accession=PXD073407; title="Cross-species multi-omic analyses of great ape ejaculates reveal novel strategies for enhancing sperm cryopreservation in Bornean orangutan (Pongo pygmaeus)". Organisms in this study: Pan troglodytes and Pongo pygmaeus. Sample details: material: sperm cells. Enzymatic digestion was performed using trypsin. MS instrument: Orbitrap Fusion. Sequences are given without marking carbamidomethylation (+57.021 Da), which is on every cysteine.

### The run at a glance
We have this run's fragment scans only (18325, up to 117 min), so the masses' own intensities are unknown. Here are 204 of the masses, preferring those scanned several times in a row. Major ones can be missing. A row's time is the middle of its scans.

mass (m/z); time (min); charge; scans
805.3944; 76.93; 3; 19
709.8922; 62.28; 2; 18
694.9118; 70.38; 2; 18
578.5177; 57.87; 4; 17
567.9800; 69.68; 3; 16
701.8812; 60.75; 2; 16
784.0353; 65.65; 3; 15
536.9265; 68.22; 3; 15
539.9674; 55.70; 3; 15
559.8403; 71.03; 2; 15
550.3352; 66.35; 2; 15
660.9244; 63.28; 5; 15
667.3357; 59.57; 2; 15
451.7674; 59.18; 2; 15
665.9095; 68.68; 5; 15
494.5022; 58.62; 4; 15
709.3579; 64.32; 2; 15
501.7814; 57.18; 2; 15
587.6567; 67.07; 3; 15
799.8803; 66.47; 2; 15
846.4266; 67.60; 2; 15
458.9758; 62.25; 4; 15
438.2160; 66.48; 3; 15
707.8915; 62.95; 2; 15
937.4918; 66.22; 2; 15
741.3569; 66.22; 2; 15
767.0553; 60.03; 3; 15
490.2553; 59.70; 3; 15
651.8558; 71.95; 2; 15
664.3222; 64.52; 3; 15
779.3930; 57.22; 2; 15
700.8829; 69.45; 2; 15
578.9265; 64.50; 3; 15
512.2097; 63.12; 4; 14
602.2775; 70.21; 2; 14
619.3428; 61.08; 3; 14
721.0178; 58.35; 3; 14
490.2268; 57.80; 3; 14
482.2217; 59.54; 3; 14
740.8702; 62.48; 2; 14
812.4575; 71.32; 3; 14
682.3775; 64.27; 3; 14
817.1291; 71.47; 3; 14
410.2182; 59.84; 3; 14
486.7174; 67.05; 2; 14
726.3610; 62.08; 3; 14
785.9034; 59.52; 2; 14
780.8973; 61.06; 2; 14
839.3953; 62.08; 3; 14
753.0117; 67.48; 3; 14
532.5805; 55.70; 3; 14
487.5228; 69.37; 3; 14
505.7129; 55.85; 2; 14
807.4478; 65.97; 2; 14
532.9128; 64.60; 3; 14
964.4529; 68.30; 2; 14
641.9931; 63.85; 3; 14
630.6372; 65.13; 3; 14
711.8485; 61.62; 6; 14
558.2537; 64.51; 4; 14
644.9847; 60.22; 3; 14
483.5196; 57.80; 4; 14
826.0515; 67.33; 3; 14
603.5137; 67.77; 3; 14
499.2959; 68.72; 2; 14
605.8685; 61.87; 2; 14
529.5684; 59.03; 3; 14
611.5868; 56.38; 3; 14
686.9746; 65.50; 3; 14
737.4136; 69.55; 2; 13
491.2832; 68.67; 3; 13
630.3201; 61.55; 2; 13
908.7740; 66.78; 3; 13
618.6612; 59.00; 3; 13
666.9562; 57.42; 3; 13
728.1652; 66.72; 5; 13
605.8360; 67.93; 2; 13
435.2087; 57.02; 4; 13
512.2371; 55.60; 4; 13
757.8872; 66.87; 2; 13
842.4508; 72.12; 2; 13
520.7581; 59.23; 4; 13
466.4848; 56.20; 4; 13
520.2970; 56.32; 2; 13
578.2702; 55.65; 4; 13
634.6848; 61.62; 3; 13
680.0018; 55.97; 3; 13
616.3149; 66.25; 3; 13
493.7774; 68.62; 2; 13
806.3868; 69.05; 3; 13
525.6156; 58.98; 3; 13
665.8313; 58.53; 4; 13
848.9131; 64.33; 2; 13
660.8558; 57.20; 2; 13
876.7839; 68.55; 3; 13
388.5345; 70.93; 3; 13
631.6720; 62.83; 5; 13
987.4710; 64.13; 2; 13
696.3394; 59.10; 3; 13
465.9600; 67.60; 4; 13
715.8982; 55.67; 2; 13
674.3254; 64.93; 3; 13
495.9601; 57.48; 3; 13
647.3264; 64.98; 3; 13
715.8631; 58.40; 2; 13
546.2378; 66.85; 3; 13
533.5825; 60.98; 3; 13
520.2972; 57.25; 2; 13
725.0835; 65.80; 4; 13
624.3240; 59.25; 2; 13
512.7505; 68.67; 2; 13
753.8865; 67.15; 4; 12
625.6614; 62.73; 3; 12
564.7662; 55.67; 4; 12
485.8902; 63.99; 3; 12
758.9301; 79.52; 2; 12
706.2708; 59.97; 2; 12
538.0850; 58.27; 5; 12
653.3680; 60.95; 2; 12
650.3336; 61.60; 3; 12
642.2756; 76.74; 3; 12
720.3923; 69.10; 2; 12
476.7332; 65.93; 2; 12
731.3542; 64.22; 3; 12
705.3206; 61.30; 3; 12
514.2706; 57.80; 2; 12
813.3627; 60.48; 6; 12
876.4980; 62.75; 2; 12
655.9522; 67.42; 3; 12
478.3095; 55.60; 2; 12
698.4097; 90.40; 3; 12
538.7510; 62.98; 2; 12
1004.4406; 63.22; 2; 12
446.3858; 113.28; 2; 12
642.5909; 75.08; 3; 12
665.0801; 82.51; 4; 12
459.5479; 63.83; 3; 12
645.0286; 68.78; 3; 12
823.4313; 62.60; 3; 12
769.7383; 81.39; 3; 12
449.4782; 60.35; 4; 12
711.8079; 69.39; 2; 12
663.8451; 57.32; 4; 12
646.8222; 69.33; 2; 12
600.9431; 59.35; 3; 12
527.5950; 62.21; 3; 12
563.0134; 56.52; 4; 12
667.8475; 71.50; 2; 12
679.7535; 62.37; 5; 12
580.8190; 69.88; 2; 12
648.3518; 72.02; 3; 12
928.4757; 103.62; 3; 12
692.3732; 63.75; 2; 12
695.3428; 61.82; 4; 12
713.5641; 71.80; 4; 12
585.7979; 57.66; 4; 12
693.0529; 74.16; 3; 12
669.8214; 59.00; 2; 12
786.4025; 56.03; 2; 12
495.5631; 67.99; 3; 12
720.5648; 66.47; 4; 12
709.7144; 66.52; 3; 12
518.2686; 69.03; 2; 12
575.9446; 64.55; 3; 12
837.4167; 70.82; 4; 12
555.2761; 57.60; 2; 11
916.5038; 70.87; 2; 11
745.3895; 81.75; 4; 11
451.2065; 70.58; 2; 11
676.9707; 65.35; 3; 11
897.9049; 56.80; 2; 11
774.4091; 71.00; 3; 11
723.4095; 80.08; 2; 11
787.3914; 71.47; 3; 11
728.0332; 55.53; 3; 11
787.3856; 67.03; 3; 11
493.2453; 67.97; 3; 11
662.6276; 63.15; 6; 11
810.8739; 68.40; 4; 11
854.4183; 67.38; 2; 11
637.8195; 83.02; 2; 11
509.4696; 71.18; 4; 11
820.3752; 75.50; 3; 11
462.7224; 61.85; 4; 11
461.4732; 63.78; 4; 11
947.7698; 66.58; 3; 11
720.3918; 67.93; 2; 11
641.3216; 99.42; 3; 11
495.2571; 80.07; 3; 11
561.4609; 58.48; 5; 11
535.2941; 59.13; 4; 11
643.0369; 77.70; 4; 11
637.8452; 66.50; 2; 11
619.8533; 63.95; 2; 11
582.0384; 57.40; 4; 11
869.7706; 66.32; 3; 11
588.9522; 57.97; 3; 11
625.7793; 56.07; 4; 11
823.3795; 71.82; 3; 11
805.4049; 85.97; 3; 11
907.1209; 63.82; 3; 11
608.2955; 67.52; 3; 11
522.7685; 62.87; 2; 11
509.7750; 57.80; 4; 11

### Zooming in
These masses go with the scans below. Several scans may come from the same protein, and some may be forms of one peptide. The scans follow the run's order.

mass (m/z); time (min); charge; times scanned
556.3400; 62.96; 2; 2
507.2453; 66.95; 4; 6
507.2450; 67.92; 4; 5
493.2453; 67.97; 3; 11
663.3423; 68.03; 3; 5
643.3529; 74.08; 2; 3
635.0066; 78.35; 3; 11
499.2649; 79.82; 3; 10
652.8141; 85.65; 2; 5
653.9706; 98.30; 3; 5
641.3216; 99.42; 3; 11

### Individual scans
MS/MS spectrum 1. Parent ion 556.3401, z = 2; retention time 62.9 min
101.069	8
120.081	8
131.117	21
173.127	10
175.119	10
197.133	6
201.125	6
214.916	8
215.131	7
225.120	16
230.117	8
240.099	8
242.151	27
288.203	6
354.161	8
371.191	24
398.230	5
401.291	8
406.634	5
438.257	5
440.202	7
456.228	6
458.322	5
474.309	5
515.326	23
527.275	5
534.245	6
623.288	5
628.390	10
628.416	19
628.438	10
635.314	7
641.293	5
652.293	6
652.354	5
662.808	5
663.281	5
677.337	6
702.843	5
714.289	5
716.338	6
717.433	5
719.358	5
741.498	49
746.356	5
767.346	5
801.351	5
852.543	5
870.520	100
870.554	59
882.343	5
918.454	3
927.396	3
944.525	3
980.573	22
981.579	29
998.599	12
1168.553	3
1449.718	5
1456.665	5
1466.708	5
Possible identities:
1. LQEILNLLR, probability 99%
Protein: Tripartite motif family like 1 (TRIML1, H2QQJ8)
Labelled peaks:
101.069,Imm-Q
175.119,y1
225.120,b2-NH3
242.151,b2
288.203,y2
354.161,b3-NH3
371.191,b3
401.291,y3
515.326,y4
628.416,y5
741.498,y6
852.543,y7-H2O
870.554,y7
980.573,y8-H2O
981.579,y8-NH3
998.599,y8

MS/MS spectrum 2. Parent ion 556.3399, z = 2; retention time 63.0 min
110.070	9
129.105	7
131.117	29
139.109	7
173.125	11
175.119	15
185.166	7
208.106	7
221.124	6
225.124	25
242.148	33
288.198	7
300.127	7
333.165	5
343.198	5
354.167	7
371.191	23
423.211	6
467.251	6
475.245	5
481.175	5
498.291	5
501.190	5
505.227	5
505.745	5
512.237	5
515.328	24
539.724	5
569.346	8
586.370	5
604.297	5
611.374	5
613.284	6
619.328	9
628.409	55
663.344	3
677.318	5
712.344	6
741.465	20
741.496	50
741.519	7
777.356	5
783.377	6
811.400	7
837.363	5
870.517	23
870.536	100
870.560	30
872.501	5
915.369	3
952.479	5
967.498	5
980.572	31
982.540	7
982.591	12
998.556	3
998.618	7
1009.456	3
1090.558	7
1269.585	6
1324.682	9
Same precursor as scan 1 and at about the same time. Shared peaks include that scan's b3, y1, y2, y4, y5, y6, y7 and y8.
Possible identities:
1. LQEILNLLR, probability 99%
Protein: Tripartite motif family like 1 (TRIML1, H2QQJ8)
Labelled peaks:
175.119,y1
225.124,b2-NH3
242.148,b2
288.198,y2
343.198,a3
354.167,b3-NH3
371.191,b3
467.251,b4-NH3
515.328,y4
628.409,y5
741.496,y6
870.536,y7
980.572,y8-H2O
998.618,y8

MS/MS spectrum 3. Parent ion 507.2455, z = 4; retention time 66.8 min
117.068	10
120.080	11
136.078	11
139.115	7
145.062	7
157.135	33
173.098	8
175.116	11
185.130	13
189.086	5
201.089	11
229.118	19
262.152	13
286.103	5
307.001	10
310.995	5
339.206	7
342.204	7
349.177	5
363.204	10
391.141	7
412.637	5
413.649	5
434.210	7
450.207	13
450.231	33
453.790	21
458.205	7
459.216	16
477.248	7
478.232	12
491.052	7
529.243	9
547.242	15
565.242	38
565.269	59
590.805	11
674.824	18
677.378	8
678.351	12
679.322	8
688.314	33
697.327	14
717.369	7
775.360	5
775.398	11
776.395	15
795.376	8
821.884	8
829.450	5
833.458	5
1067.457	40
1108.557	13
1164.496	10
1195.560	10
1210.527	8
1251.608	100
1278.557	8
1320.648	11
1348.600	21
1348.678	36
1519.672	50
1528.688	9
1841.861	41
Possible identities:
1. AIAELGIYPAVDPLDSTSR with a potassium ion in place of a proton (+37.956 Da) (unlocalised), probability 90%
Protein: ATP synthase subunit beta (ATP5F1B, A0A6D2WNQ5)
Labelled peaks:
136.078,Imm-Y
157.135,a2
173.098,y3-H2O²⁺
175.116,y1
185.130,b2
189.086,internal-ST
229.118,internal-LD
262.152,y2
363.204,y3
450.231,y4
547.242,y5-H2O
565.269,y5
678.351,y6
717.369,y13²⁺
775.398,y7
1251.608,b12
1320.648,y12
1348.678,b13
1841.861,y17

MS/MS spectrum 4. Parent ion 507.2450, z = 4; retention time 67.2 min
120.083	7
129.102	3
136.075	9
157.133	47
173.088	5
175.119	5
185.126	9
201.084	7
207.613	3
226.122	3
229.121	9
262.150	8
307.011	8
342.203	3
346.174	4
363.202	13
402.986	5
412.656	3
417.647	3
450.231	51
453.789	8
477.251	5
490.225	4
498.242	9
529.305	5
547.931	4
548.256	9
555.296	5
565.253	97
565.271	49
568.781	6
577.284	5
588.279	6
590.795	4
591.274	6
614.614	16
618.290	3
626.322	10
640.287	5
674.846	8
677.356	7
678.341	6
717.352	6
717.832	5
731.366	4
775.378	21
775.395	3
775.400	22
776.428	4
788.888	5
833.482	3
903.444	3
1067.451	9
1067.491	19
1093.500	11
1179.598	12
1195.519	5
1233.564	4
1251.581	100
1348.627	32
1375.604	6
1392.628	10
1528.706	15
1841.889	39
The same precursor as scan 3 and at about the same time. A modification may sit on another residue here, which would move the fragments between the two sites. Recurring here: scan 3's b12, y1, y2, y3, y4, y6, y7 and y17.
Possible identities:
1. AIAELGIYPAVDPLDSTSR plus a calcium ion in place of two protons (+37.947 Da), site not determined, probability 90%
Protein: ATP synthase subunit beta (ATP5F1B, A0A6D2WNQ5)
Labelled peaks:
136.075,Imm-Y
157.133,a2
175.119,y1
185.126,b2
262.150,y2
346.174,y3-NH3
363.202,y3
450.231,y4
565.253,y5
678.341,y6
775.395,y7
1195.519,y11
1233.564,b12-H2O
1251.581,b12
1348.627,b13
1528.706,y14
1841.889,y17

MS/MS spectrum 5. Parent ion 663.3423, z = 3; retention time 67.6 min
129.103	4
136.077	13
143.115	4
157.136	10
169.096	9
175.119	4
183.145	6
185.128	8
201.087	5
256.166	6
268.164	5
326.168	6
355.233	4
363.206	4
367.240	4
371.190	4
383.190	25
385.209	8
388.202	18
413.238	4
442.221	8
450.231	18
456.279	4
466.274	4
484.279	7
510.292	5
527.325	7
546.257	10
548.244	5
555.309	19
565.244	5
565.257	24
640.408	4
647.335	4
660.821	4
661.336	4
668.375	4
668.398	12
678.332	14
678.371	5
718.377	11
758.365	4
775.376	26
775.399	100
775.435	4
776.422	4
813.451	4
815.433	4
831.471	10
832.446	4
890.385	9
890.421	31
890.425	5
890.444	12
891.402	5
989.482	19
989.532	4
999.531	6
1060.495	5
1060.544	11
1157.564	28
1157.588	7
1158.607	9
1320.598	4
Compared with scan 4, this peptide measures about 37.95 Da lighter. Shared peaks include scan 4's b2, y1, y3, y4, y5, y6 and y7. Shifted by that mass: that scan's y11 to 1157.588.
Possible identities:
1. AIAELGIYPAVDPLDSTSR, probability 99%
Protein: ATP synthase subunit beta (ATP5F1B, A0A6D2WNQ5)
Labelled peaks:
136.077,Imm-Y
157.136,a2
169.096,internal-PA
175.119,y1
185.128,b2
201.087,internal-AE
256.166,b3
268.164,internal-PAV
326.168,internal-DPL
363.206,y3
371.190,internal-AELG
383.190,internal-PAVD
385.209,b4
388.202,y7²⁺
413.238,internal-ELGI
450.231,y4
555.309,b6
565.257,y5
660.821,y12²⁺
668.398,b7
678.332,y6
758.365,y7-NH3
775.399,y7
813.451,b8-H2O
831.471,b8
890.421,y8
989.482,y9
999.531,b10
1060.544,y10
1157.588,y11

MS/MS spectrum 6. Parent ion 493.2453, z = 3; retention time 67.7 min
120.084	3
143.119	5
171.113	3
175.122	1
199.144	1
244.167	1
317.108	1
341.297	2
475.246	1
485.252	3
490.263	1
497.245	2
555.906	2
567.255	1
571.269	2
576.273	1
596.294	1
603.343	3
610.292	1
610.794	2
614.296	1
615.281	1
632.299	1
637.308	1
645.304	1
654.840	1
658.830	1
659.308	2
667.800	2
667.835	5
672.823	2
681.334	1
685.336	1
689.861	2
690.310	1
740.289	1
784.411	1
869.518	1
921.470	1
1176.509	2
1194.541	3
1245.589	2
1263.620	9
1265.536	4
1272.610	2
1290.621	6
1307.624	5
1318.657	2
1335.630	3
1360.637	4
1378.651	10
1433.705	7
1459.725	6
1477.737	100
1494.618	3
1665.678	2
Possible identities: none found

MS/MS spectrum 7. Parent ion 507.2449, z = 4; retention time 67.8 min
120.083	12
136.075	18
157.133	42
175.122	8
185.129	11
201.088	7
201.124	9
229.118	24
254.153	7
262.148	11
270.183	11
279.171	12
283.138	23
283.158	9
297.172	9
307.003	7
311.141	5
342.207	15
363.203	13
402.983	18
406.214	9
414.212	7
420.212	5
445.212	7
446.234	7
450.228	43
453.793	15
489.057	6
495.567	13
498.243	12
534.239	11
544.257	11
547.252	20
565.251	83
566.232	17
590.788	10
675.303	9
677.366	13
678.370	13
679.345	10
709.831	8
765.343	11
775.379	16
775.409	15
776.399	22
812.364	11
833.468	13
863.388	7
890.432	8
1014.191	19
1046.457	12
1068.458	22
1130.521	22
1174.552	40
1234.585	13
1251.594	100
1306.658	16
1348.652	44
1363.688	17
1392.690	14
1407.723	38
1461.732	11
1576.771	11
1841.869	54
The same precursor as scan 4. A modification may sit on another residue here, which would move the fragments between the two sites. The peaks in common include that scan's b13, y1, y2, y3, y4, y5, y7 and y17.
Possible identities:
1. AIAELGIYPAVDPLDSTSR + a calcium ion in place of two protons (+37.947 Da) (site open), probability 90%
Protein: ATP synthase subunit beta (ATP5F1B, A0A6D2WNQ5)
Labelled peaks:
136.075,Imm-Y
157.133,a2
175.122,y1
185.129,b2
201.124,internal-LD-CO
229.118,internal-LD
262.148,y2
363.203,y3
450.228,y4
547.252,y5-H2O
565.251,y5
775.409,y7
890.432,y8
1251.594,b12
1348.652,b13
1461.732,b14
1576.771,b15
1841.869,y17

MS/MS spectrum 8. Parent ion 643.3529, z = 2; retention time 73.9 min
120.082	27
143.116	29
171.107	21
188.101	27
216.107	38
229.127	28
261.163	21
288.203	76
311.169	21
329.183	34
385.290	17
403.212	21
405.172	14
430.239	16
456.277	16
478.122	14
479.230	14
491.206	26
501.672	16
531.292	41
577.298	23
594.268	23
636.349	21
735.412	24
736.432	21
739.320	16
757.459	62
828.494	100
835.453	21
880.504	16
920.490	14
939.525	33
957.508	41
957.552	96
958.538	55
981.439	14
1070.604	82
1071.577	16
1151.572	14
Possible identities:
1. NTLEALLQDLR, probability 99%
Protein: Serine/threonine-protein kinase VRK3 (VRK3, K7CHA3)
Labelled peaks:
188.101,a2
288.203,y2
311.169,b3-H2O
329.183,b3
531.292,y4
757.459,y6
828.494,y7
939.525,y8-H2O
957.552,y8

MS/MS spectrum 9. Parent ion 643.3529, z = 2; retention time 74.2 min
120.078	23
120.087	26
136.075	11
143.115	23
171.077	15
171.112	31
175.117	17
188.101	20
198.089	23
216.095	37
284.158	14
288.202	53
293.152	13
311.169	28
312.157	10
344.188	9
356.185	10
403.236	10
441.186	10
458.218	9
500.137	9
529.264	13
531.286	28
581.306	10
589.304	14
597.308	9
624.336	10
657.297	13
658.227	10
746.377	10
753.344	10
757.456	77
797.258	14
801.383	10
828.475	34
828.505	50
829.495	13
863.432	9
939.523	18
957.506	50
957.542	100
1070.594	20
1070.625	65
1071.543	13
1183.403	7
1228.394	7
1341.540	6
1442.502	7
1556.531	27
Same precursor as scan 8 and at about the same time. Shared peaks include scan 8's y2, y4, y6, y7 and y8.
Possible identities:
1. NTLEALLQDLR, probability 99%
Protein: Serine/threonine-protein kinase VRK3 (VRK3, K7CHA3)
Labelled peaks:
175.117,y1
188.101,a2
198.089,b2-H2O
216.095,b2
288.202,y2
311.169,b3-H2O
312.157,b3-NH3
403.236,y3
458.218,b4
529.264,b5
531.286,y4
624.336,b6-H2O
757.456,y6
828.505,y7
939.523,y8-H2O
957.542,y8
1070.625,y9

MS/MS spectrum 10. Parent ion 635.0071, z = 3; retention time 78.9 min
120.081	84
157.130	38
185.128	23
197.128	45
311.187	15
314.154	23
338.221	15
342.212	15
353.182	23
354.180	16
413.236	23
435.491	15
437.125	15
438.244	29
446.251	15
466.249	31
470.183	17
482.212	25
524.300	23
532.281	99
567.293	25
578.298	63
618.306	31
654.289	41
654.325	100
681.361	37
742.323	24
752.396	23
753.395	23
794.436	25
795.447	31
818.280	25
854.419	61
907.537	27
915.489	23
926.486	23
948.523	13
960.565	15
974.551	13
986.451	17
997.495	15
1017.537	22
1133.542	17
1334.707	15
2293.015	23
Possible identities:
1. LAGPAAAELLAATVSTGFSR, probability 90%
Protein: Chromosome 1 C1orf56 homolog (C1H1orf56, H2R036)
Labelled peaks:
120.081,Imm-F
157.130,a2
185.128,b2
466.249,y4
567.293,y5
654.325,y6
681.361,b8
753.395,y7
794.436,b9
907.537,b10
960.565,b11-H2O
1334.707,y13-NH3

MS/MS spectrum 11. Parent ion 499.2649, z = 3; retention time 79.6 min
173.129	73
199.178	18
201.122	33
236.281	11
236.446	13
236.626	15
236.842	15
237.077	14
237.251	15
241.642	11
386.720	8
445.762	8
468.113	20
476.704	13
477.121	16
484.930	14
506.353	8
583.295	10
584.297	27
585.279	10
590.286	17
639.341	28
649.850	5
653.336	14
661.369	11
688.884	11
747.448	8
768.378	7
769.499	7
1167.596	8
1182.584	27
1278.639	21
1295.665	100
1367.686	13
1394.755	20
Possible identities: no peptide assigned

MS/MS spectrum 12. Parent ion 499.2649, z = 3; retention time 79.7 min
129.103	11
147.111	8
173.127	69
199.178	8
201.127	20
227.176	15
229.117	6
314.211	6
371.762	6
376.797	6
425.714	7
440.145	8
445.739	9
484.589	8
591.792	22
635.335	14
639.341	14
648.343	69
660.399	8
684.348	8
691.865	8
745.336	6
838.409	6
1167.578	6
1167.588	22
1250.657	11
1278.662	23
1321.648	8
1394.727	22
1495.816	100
Possible identities:
1. TVLIMELINNVAK, carrying a potassium ion in place of a proton (+37.956 Da) at an undetermined site, probability 90%
Protein: ATP synthase subunit beta (ATP5F1B, A0A6D2WNQ5)
Labelled peaks:
129.103,y1-H2O
147.111,y1
173.127,a2
199.178,internal-LI-CO
201.127,b2
227.176,internal-LI
314.211,b3
591.792,y10²⁺
639.341,y11-H2O²⁺
648.343,y11²⁺
838.409,b7
1250.657,a11
1278.662,b11
1394.727,y12

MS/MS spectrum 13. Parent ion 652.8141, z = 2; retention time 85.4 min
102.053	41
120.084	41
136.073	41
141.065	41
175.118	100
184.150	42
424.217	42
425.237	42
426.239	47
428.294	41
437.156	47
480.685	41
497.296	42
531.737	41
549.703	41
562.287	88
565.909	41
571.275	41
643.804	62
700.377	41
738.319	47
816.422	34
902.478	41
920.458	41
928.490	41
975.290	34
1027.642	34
Possible identities: unidentified

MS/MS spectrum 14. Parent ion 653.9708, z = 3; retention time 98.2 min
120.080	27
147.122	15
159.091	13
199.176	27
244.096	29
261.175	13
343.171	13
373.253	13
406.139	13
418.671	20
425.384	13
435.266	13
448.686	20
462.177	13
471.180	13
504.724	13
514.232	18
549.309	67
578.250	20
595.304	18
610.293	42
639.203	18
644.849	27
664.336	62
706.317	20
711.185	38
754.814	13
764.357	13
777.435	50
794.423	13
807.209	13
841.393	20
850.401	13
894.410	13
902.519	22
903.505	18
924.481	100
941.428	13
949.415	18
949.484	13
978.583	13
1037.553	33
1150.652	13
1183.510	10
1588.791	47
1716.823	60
Possible identities:
1. DQEGQDVLLFIDNIFR with a calcium ion in place of two protons (+37.947 Da) (unlocalised), probability 90%
Protein: ATP synthase subunit beta (ATP5F1B, A0A6D2WNQ5)
Labelled peaks:
120.080,Imm-F
244.096,b2
435.266,y3
549.309,y4
664.336,y5
711.185,b6
777.435,y6
850.401,y14-NH3²⁺
924.481,y7
1037.553,y8
1150.652,y9
1183.510,b10
1716.823,y14

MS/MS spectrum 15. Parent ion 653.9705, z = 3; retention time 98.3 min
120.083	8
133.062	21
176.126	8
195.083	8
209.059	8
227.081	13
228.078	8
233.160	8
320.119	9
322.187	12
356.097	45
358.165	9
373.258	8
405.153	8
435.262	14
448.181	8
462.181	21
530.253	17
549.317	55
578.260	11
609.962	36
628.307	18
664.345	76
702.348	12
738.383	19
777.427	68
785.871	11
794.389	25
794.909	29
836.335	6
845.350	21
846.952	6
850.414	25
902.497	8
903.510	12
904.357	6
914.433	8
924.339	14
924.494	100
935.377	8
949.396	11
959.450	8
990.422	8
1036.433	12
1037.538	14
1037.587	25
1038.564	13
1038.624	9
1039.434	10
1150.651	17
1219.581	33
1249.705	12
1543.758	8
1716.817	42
The same precursor as scan 14 and at about the same time. A modification may sit on another residue here, which would move the fragments between the two sites. Shared peaks include that scan's y4, y5, y6, y7, y9 and y14.
Possible identities:
1. DQEGQDVLLFIDNIFR, carrying a calcium ion in place of two protons (+37.947 Da) at an undetermined site, probability 90%
Protein: ATP synthase subunit beta (ATP5F1B, A0A6D2WNQ5)
Labelled peaks:
120.083,Imm-F
322.187,y2
549.317,y4
664.345,y5
777.427,y6
785.871,y13-NH3²⁺
794.389,y13²⁺
850.414,y14-NH3²⁺
914.433,y15-NH3²⁺
924.494,y7
1036.433,b9
1037.587,y8
1150.651,y9
1716.817,y14

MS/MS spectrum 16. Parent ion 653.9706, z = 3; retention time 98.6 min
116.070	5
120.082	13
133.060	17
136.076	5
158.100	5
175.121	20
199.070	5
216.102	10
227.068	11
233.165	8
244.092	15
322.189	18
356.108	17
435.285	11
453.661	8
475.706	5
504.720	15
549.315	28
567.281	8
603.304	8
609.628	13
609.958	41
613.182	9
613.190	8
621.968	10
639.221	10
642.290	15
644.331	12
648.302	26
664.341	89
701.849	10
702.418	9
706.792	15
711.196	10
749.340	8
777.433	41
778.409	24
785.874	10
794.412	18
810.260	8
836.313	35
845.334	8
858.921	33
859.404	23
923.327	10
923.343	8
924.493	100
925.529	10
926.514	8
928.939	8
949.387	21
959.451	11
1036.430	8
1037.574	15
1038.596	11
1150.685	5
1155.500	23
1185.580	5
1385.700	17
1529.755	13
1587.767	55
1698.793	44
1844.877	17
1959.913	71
Same precursor as scan 15 and at about the same time. A modification may sit on another residue here, which would move the fragments between the two sites. Recurring here: that scan's b9, y2, y4, y5, y6, y7 and y8.
Possible identities:
1. DQEGQDVLLFIDNIFR with a potassium ion in place of a proton (+37.956 Da); the site is not settled, probability 90%
Protein: ATP synthase subunit beta (ATP5F1B, A0A6D2WNQ5)
Labelled peaks:
120.082,Imm-F
175.121,y1
227.068,b2-NH3
244.092,b2
322.189,y2
356.108,b3-NH3
549.315,y4
648.302,precursor-NH3³⁺
664.341,y5
701.849,y11²⁺
711.196,b6
777.433,y6
785.874,y13-NH3²⁺
794.412,y13²⁺
810.260,b7
858.921,y14²⁺
923.343,b8
924.493,y7
1036.430,b9
1037.574,y8
1385.700,y11-NH3
1587.767,y13
1698.793,y14-H2O
1844.877,y15
1959.913,precursor

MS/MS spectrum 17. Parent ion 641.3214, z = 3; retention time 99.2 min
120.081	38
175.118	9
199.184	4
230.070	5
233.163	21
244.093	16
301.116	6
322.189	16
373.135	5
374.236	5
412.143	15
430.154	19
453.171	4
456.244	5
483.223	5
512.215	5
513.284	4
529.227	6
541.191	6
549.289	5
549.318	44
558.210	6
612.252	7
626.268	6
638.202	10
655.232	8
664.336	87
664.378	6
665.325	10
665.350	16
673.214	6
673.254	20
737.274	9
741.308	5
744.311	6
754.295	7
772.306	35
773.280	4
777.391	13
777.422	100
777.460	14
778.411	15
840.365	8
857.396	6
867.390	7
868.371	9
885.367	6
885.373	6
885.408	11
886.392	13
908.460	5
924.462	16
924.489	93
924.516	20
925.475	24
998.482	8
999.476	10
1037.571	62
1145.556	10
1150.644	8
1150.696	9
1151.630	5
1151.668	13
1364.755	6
Against scan 15, this peptide measures about 37.95 Da lighter. Shared peaks include that scan's y2, y4, y5, y6, y7, y8 and y9. Shifted by that mass: that scan's b9 to 998.482.
Possible identities:
1. DQEGQDVLLFIDNIFR, probability 99%
Protein: ATP synthase subunit beta (ATP5F1B, A0A6D2WNQ5)
Labelled peaks:
120.081,Imm-F
175.118,y1
244.093,b2
301.116,internal-GQD
322.189,y2
373.135,b3
412.143,b4-H2O
430.154,b4
456.244,internal-QDVL
541.191,b5-NH3
549.318,y4
558.210,b5
655.232,b6-H2O
664.336,y5
673.254,b6
744.311,a7
754.295,b7-H2O
772.306,b7
777.422,y6
857.396,a8
867.390,b8-H2O
868.371,b8-NH3
885.408,b8
924.489,y7
998.482,b9
1037.571,y8
1145.556,b10
1150.644,y9
1364.755,y11

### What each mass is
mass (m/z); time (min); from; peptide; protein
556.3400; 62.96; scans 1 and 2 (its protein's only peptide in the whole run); LQEILNLLR; TRIML1 (rests on one peptide)
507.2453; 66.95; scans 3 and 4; AIAELGIYPAVDPLDSTSR + a calcium ion in place of two protons (+37.947 Da) (site open); ATP5F1B
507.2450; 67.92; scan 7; AIAELGIYPAVDPLDSTSR with a calcium ion in place of two protons (+37.947 Da) (unlocalised); ATP5F1B
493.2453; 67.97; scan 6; no label; -
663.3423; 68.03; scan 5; AIAELGIYPAVDPLDSTSR; ATP5F1B
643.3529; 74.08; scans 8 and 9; NTLEALLQDLR; VRK3
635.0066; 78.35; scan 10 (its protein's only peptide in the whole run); LAGPAAAELLAATVSTGFSR; C1H1orf56 (rests on one peptide)
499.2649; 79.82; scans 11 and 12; TVLIMELINNVAK + a potassium ion in place of a proton (+37.956 Da) (site open); ATP5F1B
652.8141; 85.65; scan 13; no label; -
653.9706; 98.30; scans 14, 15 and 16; DQEGQDVLLFIDNIFR with a potassium ion in place of a proton (+37.956 Da); the site is not settled; ATP5F1B
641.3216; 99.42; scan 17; DQEGQDVLLFIDNIFR; ATP5F1B

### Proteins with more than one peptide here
- Scans 3, 4, 5, 7, 12, 14, 15, 16 and 17: 3 peptides of ATP synthase subunit beta (ATP5F1B, A0A6D2WNQ5). These scans cover residues 213-225, 295-310 and 388-406 of its 529 residues.